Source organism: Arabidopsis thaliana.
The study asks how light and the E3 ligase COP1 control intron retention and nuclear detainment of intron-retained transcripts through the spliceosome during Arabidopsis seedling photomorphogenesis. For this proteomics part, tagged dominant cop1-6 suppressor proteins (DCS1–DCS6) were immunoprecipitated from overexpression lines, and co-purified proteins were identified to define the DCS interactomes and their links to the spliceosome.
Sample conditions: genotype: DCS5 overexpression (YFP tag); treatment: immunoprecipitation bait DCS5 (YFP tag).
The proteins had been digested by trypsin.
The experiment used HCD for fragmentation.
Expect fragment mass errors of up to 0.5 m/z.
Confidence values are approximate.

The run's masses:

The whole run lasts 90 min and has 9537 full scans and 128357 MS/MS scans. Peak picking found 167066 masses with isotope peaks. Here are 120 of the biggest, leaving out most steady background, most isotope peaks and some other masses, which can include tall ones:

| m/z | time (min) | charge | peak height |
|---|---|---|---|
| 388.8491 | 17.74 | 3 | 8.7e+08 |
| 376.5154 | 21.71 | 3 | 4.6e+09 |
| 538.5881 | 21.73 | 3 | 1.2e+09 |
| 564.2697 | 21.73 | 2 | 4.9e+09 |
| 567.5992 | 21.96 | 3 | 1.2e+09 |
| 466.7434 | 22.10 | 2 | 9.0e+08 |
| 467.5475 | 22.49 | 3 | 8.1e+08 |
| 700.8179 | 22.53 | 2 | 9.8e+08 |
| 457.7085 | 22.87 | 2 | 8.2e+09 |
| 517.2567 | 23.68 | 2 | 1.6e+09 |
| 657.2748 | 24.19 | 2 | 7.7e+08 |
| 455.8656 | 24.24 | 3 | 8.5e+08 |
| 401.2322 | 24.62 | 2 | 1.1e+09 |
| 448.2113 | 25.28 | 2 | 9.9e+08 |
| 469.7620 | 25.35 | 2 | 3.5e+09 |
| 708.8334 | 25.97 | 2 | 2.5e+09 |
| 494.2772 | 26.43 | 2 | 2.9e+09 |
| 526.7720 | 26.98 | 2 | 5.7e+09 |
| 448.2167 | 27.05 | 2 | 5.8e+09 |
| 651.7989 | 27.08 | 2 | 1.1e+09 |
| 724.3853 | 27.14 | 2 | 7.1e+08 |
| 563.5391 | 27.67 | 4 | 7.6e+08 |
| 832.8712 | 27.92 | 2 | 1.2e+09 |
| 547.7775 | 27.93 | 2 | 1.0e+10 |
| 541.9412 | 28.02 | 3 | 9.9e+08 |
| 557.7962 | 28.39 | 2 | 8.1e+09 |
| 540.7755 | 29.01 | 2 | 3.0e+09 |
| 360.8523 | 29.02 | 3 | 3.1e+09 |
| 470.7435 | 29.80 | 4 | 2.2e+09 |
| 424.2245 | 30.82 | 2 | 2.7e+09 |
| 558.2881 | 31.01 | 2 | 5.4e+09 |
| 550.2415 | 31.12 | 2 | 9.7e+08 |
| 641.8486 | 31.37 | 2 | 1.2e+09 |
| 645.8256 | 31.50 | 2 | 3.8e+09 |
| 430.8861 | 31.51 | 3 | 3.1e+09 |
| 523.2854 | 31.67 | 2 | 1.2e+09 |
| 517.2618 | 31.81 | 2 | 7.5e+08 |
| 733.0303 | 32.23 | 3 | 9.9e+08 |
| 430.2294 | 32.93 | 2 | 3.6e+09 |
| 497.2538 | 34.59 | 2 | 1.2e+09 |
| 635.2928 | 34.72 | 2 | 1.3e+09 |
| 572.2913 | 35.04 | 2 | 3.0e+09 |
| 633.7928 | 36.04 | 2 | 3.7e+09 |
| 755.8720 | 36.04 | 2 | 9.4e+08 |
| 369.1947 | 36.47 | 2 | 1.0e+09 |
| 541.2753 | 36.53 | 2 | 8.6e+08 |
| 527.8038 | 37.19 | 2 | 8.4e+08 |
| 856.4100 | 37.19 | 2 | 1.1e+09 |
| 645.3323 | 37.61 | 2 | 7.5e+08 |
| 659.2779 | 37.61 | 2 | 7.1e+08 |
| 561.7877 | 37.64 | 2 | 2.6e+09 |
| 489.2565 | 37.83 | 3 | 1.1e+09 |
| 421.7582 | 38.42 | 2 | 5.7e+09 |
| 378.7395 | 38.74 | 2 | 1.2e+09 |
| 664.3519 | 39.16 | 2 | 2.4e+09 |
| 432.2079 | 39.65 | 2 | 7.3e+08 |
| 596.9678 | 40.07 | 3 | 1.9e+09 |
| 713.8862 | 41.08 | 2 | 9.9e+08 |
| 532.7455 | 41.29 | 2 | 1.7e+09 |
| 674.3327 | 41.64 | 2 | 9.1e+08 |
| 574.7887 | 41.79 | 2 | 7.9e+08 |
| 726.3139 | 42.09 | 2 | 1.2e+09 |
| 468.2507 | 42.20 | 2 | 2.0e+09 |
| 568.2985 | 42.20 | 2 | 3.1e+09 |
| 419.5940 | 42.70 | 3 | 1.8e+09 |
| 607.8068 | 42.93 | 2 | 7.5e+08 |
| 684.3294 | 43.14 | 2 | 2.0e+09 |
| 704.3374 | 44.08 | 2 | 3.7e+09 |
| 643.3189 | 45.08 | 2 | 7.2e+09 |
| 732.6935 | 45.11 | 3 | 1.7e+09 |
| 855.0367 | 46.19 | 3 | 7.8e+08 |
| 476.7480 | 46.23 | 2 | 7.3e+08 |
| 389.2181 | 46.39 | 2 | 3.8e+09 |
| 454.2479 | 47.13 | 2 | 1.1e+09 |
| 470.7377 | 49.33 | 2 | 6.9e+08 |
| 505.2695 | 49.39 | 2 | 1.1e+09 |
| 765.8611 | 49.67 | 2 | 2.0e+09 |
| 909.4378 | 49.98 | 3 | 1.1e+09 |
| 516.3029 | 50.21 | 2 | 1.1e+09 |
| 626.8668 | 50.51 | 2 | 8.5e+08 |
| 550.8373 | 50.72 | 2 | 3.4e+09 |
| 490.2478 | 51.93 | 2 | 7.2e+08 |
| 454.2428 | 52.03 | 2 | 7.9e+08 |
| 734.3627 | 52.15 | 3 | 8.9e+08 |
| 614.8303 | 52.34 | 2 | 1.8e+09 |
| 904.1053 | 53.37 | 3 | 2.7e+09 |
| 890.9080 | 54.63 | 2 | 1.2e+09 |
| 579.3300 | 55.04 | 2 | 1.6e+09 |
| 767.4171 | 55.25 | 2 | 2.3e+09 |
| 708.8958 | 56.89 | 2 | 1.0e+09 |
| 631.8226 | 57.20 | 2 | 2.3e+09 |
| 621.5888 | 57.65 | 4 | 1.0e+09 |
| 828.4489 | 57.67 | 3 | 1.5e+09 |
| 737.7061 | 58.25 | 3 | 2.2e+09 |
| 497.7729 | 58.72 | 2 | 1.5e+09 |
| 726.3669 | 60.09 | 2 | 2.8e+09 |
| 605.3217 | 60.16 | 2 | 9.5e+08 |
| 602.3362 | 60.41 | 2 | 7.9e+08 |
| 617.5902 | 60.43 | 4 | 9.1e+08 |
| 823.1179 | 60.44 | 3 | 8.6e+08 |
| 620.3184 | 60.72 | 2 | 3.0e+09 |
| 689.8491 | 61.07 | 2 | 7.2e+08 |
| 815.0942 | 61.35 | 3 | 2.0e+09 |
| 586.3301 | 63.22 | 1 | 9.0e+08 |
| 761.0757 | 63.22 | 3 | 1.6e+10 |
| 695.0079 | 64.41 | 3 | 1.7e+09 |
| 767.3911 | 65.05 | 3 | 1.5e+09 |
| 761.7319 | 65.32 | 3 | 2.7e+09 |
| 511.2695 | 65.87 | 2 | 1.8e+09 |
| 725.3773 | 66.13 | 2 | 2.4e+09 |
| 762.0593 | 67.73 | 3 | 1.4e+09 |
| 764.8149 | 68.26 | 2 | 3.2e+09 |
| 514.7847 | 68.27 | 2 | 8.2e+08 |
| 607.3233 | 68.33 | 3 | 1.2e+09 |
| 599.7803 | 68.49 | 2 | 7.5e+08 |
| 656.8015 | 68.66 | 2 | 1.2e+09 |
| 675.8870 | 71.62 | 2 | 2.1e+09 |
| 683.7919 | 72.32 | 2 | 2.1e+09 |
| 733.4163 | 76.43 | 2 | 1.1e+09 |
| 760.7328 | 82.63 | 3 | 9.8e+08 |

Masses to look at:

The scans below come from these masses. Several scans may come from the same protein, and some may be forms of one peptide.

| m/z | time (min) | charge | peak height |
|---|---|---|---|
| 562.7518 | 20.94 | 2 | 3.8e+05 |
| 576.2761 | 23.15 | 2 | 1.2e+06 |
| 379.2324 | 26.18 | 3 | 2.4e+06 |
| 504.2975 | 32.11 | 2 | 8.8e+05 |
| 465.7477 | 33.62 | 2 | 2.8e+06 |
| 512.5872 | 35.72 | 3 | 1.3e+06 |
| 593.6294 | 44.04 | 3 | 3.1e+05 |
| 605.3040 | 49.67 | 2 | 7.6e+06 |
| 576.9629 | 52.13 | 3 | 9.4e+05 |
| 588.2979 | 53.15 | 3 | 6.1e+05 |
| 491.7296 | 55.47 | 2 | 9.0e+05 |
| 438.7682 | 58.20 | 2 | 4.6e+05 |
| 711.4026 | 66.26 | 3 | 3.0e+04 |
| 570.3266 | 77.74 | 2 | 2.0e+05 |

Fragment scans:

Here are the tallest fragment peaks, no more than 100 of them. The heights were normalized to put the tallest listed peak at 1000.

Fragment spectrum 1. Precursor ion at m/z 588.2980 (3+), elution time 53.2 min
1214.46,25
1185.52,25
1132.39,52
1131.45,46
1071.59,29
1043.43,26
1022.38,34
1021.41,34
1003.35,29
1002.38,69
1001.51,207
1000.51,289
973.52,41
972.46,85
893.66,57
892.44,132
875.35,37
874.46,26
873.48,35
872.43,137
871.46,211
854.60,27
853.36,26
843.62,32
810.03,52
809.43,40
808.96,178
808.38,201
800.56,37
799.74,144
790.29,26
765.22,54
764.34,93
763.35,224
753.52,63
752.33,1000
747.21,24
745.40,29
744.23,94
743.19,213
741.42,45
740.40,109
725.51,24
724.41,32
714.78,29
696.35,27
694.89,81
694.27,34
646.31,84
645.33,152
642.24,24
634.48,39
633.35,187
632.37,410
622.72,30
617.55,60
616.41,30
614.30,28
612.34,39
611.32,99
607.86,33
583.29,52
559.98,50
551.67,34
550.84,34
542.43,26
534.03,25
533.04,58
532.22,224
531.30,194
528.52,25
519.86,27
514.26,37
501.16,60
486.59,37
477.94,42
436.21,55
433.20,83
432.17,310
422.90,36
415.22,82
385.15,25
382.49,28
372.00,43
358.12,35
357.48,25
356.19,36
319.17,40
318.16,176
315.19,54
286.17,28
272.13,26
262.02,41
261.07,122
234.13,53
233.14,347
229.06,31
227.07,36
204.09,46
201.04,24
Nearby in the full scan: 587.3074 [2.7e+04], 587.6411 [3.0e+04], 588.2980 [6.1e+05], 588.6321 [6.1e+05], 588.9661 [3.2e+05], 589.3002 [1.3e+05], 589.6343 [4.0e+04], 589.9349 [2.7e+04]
Peaks accounted for:
204.09: y2 +GK
318.16: y4 +GG
432.17: y5 +N
531.30: y6 +V
632.37: y7 +T
763.35: y8 +M
892.44: y9 +E
1021.41: y10 +E
616.41: y12++ +LP
808.38: y15++ +LDR
532.22: b4
645.33: b5 +L
871.46: b7 +PE
1000.51: b8 +E
1131.45: b9 +M
415.22: y5-NH3
614.30: y7-H2O
358.12: b3-H2O
724.41: b6-H2O
233.14: a2
261.07: y3 or b2
752.33: y14++ or b13++
433.20: y5 isotope
533.04: b4 isotope
633.35: y7 isotope
646.31: b5 isotope
764.34: y8 isotope
872.43: b7 isotope
1001.51: b8 isotope
Top candidate: FLDRLPEEMTVNGGGK 99%
Source protein: Glycerol-3-phosphate 2-O-acyltransferase 4 (GPAT4, Q9LMM0) (or a close relative)

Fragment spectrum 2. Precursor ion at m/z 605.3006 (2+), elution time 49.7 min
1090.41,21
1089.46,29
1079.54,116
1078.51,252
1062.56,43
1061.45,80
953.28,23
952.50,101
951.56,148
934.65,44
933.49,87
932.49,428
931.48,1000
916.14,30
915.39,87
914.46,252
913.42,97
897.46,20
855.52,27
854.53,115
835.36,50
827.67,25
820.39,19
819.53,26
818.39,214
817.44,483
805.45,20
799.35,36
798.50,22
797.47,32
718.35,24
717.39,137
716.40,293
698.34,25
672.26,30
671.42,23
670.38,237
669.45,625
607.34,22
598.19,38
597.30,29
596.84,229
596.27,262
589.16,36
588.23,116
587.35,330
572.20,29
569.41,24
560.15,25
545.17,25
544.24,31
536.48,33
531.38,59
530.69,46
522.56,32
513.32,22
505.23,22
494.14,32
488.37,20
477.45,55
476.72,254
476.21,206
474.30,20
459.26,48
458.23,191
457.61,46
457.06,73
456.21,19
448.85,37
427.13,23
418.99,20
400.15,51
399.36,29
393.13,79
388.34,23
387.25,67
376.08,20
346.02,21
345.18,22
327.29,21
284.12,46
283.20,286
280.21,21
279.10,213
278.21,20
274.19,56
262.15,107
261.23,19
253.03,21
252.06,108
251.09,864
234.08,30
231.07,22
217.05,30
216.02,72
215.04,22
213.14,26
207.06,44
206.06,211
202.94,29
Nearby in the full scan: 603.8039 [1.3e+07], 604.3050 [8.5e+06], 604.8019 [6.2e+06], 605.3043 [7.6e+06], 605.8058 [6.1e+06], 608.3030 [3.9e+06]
Peaks accounted for:
274.19: y2 +VR
387.25: y3 +L
458.23: y4 +A
587.35: y5 +E
716.40: y6 +E
817.44: y7 +T
931.48: y8 +N
1078.51: y9 +F
279.10: b2 +MF
393.13: b3 +N
494.14: b4 +T
569.41: y5-H2O
698.34: y6-H2O
913.42: y8-H2O
914.46: y8-NH3
376.08: b3-NH3
476.21: b4-H2O
251.09: a2
596.27: prec-H2O++
388.34: y3 isotope
459.26: y4 isotope
588.23: y5 isotope
717.39: y6 isotope
818.39: y7 isotope
915.39: y8-NH3 isotope
932.49: y8 isotope
1079.54: y9 isotope
Top candidate: MFNTEEALVR 99%
Source protein: Chaperone protein ClpB3, chloroplastic (CLPB3, Q9LF37)

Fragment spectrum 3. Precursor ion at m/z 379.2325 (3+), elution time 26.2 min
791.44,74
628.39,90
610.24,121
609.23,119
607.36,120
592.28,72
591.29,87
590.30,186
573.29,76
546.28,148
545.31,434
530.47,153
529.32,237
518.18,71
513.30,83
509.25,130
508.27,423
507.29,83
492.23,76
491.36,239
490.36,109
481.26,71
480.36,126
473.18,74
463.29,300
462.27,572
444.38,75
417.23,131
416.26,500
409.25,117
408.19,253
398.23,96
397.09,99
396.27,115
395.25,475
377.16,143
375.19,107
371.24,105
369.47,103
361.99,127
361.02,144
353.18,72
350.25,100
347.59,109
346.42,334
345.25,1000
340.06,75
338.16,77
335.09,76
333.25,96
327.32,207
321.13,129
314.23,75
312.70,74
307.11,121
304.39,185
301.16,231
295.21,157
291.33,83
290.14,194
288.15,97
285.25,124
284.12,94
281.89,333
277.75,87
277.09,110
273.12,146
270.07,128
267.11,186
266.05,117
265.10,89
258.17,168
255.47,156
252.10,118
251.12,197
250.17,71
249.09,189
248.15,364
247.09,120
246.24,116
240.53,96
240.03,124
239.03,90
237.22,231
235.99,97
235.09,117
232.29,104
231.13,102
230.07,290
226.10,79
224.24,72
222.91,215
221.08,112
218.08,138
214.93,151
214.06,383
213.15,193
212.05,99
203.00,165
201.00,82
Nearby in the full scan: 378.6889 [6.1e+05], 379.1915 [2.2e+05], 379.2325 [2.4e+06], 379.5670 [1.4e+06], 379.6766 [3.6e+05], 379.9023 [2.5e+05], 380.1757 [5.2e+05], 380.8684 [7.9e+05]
Peaks accounted for:
248.15: y2 +TK
345.25: y3 +P
416.26: y4 +A
529.32: y5 +L
628.39: y6 +V
371.24: y7++ +L
258.17: b2 +KE
395.25: b3 +H
508.27: b4 +L
607.36: b5 +V
304.39: b5++
791.44: b7 +LA
377.16: b3-H2O
417.23: y4 isotope
509.25: b4 isotope
Top candidate: KEHLVLAPTK 99%
Source protein: Cytochrome P450 83B1 (CYP83B1, O65782)

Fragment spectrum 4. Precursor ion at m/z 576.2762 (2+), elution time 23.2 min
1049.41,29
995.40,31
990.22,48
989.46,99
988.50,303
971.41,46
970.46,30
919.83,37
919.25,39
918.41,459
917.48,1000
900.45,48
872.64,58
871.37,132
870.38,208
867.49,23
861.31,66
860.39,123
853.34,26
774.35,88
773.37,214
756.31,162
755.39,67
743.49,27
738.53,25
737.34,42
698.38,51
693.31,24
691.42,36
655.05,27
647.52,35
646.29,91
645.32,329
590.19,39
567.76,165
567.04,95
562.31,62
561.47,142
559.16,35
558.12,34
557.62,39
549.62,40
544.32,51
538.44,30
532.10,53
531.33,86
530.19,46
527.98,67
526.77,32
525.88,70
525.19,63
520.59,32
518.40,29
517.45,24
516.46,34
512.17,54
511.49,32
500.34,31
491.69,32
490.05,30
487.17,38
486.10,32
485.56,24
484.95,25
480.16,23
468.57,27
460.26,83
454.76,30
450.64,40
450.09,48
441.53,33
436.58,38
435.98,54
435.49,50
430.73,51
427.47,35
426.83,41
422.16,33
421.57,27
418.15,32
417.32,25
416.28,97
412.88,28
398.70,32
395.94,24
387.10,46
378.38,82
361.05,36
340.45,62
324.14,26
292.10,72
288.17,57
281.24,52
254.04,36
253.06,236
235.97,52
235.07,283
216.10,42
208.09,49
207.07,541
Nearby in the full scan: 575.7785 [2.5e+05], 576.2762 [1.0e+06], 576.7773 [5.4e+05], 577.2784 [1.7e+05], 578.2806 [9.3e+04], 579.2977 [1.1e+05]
Peaks accounted for:
288.17: y2 +IR
416.28: y3 +Q
531.33: y4 +D
645.32: y5 +N
773.37: y6 +Q
860.39: y7 +S
917.48: y8 +G
988.50: y9 +A
235.07: b2 +YA
292.10: b3 +G
755.39: y6-H2O
756.31: y6-NH3
378.38: y6-H2O++
900.45: y8-NH3
970.46: y9-H2O
971.41: y9-NH3
361.05: b4-H2O
207.07: a2
567.04: prec-H2O++
417.32: y3 isotope
646.29: y5 isotope
774.35: y6 isotope
861.31: y7 isotope
918.41: y8 isotope
989.46: y9 isotope
Top candidate: YAGSQNDQIR 99%
Source protein: 26S proteasome non-ATPase regulatory subunit 2 homolog A (RPN1A, Q9SIV2)

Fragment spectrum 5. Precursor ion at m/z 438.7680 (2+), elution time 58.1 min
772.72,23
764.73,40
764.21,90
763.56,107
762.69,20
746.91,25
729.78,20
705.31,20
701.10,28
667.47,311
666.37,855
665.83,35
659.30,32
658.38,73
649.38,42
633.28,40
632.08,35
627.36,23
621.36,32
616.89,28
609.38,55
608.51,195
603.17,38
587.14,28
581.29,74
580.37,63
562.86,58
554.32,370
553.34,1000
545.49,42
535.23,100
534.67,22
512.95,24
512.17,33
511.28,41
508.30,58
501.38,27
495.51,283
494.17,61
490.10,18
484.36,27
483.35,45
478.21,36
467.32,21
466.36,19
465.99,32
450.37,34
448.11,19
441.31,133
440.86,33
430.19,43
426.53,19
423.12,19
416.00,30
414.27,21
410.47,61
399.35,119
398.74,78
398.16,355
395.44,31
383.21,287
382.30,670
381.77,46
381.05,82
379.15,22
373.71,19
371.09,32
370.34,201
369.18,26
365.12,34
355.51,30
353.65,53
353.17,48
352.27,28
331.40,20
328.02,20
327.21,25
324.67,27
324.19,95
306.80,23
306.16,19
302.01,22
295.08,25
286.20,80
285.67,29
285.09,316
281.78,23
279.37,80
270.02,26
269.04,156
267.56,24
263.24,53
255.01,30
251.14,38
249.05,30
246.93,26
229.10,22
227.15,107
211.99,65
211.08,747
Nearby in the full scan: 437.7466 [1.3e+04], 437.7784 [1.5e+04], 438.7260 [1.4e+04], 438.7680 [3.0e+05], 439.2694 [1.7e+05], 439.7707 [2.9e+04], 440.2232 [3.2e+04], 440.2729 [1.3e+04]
Peaks accounted for:
269.04: y2 +LH
383.21: y3 +N
553.34: y5 +IG
666.37: y6 +I
763.56: y7 +P
382.30: y7++
211.08: b2 +LP
324.19: b3 +I
608.51: b6 +IGN
251.14: y2-H2O
649.38: y6-NH3
306.16: b3-H2O
554.32: y5 isotope
609.38: b6 isotope
667.47: y6 isotope
Top candidate: LPIIGNLH 40%; or LPIIGNIH 40%; or LPILGNIH 5%; or LPLLGNIH 5%
Source protein: Cytochrome P450 83B1 (CYP83B1, O65782) (or a close relative)

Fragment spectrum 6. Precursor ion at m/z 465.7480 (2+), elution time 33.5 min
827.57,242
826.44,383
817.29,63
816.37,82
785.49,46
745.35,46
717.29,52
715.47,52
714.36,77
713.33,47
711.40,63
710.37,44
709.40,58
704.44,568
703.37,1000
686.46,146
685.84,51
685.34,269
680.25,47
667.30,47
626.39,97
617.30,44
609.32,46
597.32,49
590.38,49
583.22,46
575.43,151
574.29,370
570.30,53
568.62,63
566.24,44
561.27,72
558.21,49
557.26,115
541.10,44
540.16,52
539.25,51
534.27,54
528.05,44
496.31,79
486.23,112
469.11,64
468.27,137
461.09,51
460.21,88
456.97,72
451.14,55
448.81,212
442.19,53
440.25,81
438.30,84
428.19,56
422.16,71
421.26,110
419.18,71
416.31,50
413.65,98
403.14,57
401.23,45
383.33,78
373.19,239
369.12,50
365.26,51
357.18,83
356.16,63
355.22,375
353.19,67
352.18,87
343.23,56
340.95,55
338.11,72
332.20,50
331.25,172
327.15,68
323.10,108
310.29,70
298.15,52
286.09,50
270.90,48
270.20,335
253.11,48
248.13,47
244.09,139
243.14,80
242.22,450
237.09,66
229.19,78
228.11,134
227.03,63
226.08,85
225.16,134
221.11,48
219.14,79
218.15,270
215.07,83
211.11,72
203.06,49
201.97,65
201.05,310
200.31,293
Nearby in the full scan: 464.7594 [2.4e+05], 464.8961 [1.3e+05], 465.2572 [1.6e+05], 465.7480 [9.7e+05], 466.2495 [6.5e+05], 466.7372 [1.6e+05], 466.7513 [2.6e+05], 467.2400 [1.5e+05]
Peaks accounted for:
218.15: y2 +AK
331.25: y3 +L
460.21: y4 +E
574.29: y5 +N
703.37: y6 +E
352.18: y6++
816.37: y7 +I
228.11: b2 +NI
357.18: b3 +E
713.33: b6 +NEL
557.26: y5-NH3
211.11: b2-NH3
583.22: b5-NH3
685.34: y6-H2O or a6
558.21: y5-NH3 isotope
575.43: y5 isotope
704.44: y6 isotope
Top candidate: NIENELAK 99%
Source protein: Chaperone protein ClpB3, chloroplastic (CLPB3, Q9LF37)

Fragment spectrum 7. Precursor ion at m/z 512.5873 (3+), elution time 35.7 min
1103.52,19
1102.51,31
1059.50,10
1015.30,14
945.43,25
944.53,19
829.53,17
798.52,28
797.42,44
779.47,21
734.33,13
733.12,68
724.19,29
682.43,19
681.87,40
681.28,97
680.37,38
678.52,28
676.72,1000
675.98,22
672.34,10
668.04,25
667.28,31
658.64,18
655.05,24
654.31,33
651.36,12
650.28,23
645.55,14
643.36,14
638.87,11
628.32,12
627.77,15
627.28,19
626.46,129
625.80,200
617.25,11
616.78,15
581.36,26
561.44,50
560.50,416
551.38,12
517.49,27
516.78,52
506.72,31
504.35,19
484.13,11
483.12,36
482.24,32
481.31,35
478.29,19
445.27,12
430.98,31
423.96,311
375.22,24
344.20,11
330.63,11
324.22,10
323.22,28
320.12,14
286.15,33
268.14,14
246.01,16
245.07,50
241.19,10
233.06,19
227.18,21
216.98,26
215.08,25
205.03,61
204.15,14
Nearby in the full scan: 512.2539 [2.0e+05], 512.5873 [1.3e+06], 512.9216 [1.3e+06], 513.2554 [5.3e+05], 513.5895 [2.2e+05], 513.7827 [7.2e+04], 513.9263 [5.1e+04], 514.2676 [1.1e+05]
Peaks accounted for:
375.22: y3 +SLR
423.96: y7++
481.31: y8++ +D
560.50: y10++ +SA
625.80: y11++ +M
676.72: y12++ +T
733.12: y13++ +L
286.15: b3 +ALT
581.36: b11++
681.28: b13++ +SL
506.72: prec-H2O+++
Top candidate: ALTMSADGERESLR 99%
Source protein: 26S proteasome non-ATPase regulatory subunit 2 homolog A (RPN1A, Q9SIV2)

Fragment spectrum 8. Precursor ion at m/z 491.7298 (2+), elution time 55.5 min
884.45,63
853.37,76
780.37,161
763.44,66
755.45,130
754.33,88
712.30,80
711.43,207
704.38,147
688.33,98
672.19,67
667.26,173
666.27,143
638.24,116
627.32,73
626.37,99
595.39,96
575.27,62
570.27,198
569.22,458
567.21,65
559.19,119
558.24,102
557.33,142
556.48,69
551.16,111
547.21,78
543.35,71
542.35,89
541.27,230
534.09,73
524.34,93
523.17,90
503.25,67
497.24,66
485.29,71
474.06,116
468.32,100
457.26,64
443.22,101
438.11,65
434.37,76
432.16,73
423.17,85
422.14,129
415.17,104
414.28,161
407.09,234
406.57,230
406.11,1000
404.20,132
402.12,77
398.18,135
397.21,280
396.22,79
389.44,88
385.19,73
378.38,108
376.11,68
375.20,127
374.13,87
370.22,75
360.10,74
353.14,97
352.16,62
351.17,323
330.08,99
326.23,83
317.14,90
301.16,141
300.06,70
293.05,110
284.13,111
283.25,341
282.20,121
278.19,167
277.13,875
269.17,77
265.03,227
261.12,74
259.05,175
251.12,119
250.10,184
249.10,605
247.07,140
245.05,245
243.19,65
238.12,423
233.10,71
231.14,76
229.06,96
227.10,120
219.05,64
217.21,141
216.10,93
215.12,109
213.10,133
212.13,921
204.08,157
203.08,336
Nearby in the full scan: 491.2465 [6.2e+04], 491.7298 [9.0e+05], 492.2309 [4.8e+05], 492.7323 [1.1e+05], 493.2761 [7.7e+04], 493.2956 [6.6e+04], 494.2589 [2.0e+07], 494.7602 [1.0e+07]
Peaks accounted for:
203.08: y2 +AL
317.14: y3 +N
414.28: y4 +P
277.13: b2 +FE
406.11: b3 +E
569.22: b4 +Y
666.27: b5 +P
780.37: b6 +N
396.22: y4-H2O
397.21: y4-NH3
688.33: y6-H2O
259.05: b2-H2O
249.10: a2
570.27: b4 isotope
Top candidate: FEEYPNAL 98%
Source protein: 26S proteasome non-ATPase regulatory subunit 2 homolog A (RPN1A, Q9SIV2)

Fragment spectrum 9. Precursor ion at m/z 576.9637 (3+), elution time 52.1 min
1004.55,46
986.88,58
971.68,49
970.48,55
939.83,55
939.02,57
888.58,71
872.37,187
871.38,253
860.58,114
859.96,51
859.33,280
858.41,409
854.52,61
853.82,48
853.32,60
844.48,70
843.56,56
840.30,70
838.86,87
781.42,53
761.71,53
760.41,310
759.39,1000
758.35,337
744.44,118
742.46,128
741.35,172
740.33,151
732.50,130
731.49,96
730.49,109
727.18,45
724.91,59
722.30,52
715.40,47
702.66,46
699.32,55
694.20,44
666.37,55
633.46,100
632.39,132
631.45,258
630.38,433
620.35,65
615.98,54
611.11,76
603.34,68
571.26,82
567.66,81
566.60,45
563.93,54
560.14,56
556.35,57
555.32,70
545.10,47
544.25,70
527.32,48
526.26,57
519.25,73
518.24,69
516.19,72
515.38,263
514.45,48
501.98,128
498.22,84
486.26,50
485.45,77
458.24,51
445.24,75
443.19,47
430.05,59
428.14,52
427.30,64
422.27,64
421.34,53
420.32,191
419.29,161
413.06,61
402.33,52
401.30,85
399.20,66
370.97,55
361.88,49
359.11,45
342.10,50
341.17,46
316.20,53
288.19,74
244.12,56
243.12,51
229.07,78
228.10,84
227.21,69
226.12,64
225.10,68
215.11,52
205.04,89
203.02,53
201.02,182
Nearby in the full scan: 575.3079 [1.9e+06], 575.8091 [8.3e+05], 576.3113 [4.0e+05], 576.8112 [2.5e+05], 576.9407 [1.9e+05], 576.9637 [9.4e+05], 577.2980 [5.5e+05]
Peaks accounted for:
288.19: y2 +IR
401.30: y3 +L
515.38: y4 +N
630.38: y5 +D
759.39: y6 +E
858.41: y7 +V
203.02: b2 +DS
445.24: b4 +NK
758.35: b7 +PES
871.38: b8 +I
970.48: b9 +V
498.22: y4-NH3
740.33: b7-H2O
741.35: y6-H2O or b7-NH3
571.26: prec-H2O+++
516.19: y4 isotope
760.41: y6 isotope
859.33: y7 isotope
Top candidate: DSNKPESIVEDNLIR 99%
Source protein: Phosphopantothenate--cysteine ligase 1 (PPCS1, Q8GXR5)

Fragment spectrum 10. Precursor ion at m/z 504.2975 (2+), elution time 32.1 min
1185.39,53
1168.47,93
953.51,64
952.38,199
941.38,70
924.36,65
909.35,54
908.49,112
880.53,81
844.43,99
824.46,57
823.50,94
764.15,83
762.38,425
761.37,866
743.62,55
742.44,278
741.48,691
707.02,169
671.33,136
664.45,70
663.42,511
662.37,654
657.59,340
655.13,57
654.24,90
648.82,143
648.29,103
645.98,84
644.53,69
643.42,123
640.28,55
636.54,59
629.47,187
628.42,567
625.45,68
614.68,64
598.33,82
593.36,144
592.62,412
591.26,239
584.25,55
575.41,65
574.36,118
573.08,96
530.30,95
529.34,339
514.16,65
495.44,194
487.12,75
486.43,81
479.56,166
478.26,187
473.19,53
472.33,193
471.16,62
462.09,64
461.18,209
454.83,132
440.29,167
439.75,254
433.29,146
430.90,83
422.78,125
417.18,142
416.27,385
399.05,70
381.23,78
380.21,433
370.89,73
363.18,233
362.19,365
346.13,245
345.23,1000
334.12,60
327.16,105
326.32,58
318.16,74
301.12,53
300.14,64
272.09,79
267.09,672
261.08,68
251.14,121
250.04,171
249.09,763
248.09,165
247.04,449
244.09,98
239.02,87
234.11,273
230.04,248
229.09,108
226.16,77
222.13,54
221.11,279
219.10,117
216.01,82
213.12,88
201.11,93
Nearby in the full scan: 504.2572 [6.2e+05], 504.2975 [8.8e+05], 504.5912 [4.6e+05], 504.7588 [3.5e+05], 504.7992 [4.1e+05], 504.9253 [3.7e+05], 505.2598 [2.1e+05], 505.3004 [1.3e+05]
Against scan 3, this peptide measures about 128.10 Da lighter. Recurring here: that scan's y3, y4, y5 and y6. Moved by the same mass: scan 3's b3 to 267.09 (b2 here), b4 to 380.21 (b3 here).
Peaks accounted for:
345.23: y3 +PTK
416.27: y4 +A
529.34: y5 +L
628.42: y6 +V
741.48: y7 +L
439.75: y8++ +H
267.09: b2 +EH
380.21: b3 +L
249.09: b2-H2O
362.19: b3-H2O
461.18: b4-H2O
574.36: b5-H2O
495.44: prec-H2O++
381.23: b3 isotope
417.18: y4 isotope
462.09: b4-H2O isotope
530.30: y5 isotope
629.47: y6 isotope
Top candidate: EHLVLAPTK 99%
Source protein: Cytochrome P450 83B1 (CYP83B1, O65782)

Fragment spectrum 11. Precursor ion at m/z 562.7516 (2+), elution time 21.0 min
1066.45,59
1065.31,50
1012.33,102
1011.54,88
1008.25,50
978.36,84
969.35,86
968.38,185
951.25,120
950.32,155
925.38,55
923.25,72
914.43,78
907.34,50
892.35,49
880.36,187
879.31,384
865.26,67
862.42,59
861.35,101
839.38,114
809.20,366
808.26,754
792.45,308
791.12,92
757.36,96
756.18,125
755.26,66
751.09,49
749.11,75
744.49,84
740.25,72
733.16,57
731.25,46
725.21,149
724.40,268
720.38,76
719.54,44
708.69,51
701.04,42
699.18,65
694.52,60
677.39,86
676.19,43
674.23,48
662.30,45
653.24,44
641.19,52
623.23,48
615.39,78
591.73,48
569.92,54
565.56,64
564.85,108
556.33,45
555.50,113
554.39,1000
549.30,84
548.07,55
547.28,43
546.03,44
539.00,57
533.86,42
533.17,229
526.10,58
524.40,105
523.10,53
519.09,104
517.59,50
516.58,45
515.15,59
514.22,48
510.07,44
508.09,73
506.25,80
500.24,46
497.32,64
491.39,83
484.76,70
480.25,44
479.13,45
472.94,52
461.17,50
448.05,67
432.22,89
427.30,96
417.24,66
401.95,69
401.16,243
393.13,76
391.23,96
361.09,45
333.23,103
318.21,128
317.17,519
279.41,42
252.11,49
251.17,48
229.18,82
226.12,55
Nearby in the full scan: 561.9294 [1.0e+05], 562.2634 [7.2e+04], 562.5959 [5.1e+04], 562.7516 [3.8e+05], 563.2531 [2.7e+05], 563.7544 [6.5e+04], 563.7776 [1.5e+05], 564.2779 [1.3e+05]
Peaks accounted for:
317.17: y3 +AAR
432.22: y4 +D
724.40: y6 +YE
839.38: y7 +D
968.38: y8 +E
401.16: b3 +RED
808.26: b6 +YED
879.31: b7 +A
950.32: b8 +A
229.18: y2-NH3
676.19: b5-NH3
861.35: b7-H2O
725.21: y6 isotope
809.20: b6 isotope
862.42: b7-H2O isotope
880.36: b7 isotope
951.25: b8 isotope
969.35: y8 isotope
Top candidate: REDYEDAAR 99%
Source protein: Protein EXECUTER 1, chloroplastic (EX1, Q93YW0)

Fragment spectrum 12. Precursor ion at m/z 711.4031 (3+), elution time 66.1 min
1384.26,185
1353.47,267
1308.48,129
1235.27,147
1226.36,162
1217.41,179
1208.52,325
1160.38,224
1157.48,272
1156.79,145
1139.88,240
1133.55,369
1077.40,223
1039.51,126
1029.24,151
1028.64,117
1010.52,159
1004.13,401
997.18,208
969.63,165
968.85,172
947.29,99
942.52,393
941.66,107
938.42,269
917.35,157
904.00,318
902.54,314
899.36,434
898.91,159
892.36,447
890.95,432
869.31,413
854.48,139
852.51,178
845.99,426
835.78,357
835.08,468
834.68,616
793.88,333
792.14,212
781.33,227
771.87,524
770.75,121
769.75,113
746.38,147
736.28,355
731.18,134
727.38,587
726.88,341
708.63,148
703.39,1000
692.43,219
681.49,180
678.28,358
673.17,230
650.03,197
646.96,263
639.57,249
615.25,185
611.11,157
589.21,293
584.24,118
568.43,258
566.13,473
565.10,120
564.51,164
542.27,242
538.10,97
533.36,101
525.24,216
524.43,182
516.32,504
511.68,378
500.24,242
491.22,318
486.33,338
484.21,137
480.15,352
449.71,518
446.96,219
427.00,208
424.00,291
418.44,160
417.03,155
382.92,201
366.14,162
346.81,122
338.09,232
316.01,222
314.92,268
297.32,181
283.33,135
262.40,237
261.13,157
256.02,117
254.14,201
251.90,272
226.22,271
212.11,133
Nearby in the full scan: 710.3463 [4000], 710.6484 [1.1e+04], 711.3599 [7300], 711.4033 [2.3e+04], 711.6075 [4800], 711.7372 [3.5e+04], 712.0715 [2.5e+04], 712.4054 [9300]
Peaks accounted for:
261.13: y2 +NK
516.32: y5 +VGV
449.71: y9++
678.28: y13++
727.38: y14++ +P
890.95: y17++ +LVD
968.85: y19++ +VG
892.36: b9
Top candidate: PVVGLVDPDTLKPGDLVGVNK 70%; or something else 30%
Source protein: 26S proteasome regulatory subunit 6A homolog B (RPT5B, O04019), if the peptide is right

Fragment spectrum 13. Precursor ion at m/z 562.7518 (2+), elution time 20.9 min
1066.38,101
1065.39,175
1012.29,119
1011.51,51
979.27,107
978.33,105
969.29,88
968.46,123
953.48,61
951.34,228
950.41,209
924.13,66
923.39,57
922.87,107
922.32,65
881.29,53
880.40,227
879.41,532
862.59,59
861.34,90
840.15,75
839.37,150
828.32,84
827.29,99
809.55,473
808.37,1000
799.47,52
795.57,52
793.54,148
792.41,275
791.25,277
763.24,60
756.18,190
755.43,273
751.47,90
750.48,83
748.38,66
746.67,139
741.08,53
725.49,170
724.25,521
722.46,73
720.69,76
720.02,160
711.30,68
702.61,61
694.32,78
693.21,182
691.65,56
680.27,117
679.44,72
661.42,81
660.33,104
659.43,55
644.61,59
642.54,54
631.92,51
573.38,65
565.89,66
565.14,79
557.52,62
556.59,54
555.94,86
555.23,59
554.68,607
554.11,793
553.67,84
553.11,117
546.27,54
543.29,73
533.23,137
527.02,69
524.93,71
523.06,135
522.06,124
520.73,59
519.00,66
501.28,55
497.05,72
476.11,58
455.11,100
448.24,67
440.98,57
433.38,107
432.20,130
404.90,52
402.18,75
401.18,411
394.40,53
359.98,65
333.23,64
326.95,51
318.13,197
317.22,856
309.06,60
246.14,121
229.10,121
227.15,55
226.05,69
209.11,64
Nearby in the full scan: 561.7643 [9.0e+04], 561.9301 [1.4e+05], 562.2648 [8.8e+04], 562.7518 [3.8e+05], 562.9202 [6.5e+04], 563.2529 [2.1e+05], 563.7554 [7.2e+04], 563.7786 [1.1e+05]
The same precursor as scan 11 and at about the same time. Shared peaks include that scan's b6, b7, b8, y3, y4, y6, y7 and y8.
Peaks accounted for:
246.14: y2 +AR
317.22: y3 +A
432.20: y4 +D
724.25: y6 +YE
839.37: y7 +D
968.46: y8 +E
401.18: b3 +RED
693.21: b5 +YE
808.37: b6 +D
879.41: b7 +A
950.41: b8 +A
229.10: y2-NH3
543.29: y5-H2O
951.34: y8-NH3
546.27: b4-H2O
791.25: b6-NH3
861.34: b7-H2O
554.11: prec-H2O++
554.68: prec-NH3++
402.18: b3 isotope
694.32: b5 isotope
809.55: b6 isotope
880.40: b7 isotope
969.29: y8 isotope
Top candidate: REDYEDAAR 99%
Source protein: Protein EXECUTER 1, chloroplastic (EX1, Q93YW0)

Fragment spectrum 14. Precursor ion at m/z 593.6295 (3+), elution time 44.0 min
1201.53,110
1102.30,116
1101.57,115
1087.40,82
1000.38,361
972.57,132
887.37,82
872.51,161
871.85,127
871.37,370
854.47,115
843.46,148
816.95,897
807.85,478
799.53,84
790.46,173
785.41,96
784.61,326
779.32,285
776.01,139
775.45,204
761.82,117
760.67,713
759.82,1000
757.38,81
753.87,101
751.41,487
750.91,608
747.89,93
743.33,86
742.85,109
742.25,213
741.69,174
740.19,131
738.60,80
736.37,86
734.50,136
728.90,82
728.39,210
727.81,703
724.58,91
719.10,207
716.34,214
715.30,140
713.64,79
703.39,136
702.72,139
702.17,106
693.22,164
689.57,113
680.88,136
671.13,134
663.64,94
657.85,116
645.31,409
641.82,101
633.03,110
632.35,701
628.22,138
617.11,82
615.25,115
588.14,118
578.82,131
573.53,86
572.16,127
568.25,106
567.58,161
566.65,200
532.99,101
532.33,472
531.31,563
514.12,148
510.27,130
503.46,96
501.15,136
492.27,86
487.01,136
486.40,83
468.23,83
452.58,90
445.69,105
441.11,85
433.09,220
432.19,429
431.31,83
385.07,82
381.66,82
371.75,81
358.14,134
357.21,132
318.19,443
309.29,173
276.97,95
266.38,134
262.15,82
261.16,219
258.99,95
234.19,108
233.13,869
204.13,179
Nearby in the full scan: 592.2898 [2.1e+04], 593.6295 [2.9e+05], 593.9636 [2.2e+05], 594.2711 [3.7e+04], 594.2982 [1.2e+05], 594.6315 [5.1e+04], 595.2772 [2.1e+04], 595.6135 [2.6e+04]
Compared with scan 1, this peptide measures about 15.99 Da heavier. Recurring here: scan 1's b5, b7, b8, y2, y4, y5, y6 and y7. Shifted by that mass: that scan's y8 to 779.32.
Peaks accounted for:
204.13: y2 +GK
318.19: y4 +GG
432.19: y5 +N
531.31: y6 +V
632.35: y7 +T
779.32: y8 +M[Oxidation]
645.31: b5
371.75: b6++ +P
871.37: b7 +E
1000.38: b8 +E
358.14: b3-H2O
854.47: b7-NH3
233.13: a2
843.46: a7
261.16: y3 or b2
615.25: y7-NH3 or y12-H2O++
750.91: b13-H2O++ or y14-H2O++
759.82: y14++ or b13++
Top candidate: FLDRLPEEM[Oxidation]TVNGGGK 99%
Source protein: Glycerol-3-phosphate 2-O-acyltransferase 4 (GPAT4, Q9LMM0) (or a close relative)

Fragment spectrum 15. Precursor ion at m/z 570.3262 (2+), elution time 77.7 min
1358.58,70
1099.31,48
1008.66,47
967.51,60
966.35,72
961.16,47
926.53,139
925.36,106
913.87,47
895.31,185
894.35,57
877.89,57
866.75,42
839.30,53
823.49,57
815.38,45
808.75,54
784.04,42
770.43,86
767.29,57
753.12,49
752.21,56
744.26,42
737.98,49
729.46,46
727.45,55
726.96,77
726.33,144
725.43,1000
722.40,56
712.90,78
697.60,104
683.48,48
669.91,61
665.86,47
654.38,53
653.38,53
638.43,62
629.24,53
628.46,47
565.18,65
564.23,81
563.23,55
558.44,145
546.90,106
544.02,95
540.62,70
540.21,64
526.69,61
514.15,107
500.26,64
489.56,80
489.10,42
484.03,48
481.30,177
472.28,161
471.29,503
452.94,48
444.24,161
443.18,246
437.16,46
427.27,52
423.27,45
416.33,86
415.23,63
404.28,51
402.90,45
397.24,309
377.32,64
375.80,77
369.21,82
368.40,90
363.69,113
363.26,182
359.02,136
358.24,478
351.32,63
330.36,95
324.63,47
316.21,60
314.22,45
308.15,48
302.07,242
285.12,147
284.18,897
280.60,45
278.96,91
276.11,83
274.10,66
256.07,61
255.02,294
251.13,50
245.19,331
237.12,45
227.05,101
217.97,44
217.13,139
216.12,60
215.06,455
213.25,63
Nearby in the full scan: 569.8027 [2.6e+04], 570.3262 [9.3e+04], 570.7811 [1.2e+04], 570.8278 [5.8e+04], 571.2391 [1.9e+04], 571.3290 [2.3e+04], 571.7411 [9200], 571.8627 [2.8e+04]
Peaks accounted for:
255.02: y2 +VH
481.30: y4 +II
628.46: y5 +F
725.43: y6 +P
363.26: y6++
925.36: y8 +SI
215.06: b2 +DV
302.07: b3 +S
415.23: b4 +I
237.12: y2-H2O
284.18: b3-H2O
397.24: b4-H2O
274.10: a3
726.33: y6 isotope
Top candidate: DVSIPFIIVH 99%
Source protein: Alpha/beta-Hydrolases superfamily protein (MAGL1, O04083)

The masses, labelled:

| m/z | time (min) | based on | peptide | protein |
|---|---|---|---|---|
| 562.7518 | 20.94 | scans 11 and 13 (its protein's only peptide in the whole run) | REDYEDAAR | EX1 (rests on one peptide) |
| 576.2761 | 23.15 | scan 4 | YAGSQNDQIR | RPN1A |
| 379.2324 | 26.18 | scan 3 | KEHLVLAPTK | CYP83B1 |
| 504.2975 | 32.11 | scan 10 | EHLVLAPTK | CYP83B1 |
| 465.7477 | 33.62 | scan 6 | NIENELAK | CLPB3 |
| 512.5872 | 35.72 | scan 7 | ALTMSADGERESLR | RPN1A |
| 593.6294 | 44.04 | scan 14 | FLDRLPEEM[Oxidation]TVNGGGK | GPAT4 (or a close relative) |
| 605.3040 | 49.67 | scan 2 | MFNTEEALVR | CLPB3 |
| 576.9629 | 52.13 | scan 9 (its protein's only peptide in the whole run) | DSNKPESIVEDNLIR | PPCS1 (rests on one peptide) |
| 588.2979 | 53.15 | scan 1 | FLDRLPEEMTVNGGGK | GPAT4 (or a close relative) |
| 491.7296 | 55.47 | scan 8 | FEEYPNAL | RPN1A |
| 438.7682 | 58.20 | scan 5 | LPIIGNLH (I or L uncertain) | CYP83B1 (or a close relative) |
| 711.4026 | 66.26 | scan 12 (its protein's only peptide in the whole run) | PVVGLVDPDTLKPGDLVGVNK (uncertain) | RPT5B, if the peptide is right (rests on one peptide) |
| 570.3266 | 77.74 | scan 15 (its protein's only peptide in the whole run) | DVSIPFIIVH | MAGL1 (rests on one peptide) |

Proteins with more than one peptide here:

- Scans 2 and 6: 2 peptides of Chaperone protein ClpB3, chloroplastic (CLPB3, Q9LF37). These scans cover residues 702-711 and 908-915 of its 968 residues.
- Scans 3, 5 and 10: 3 peptides of Cytochrome P450 83B1 (CYP83B1, O65782). These scans cover residues 36-43 and 488-497 of its 499 residues. 1 of the peptides could also come from a close relative.
- Scans 4, 7 and 8: 3 peptides of 26S proteasome non-ATPase regulatory subunit 2 homolog A (RPN1A, Q9SIV2). These scans cover residues 124-137, 254-261 and 494-503 of its 891 residues.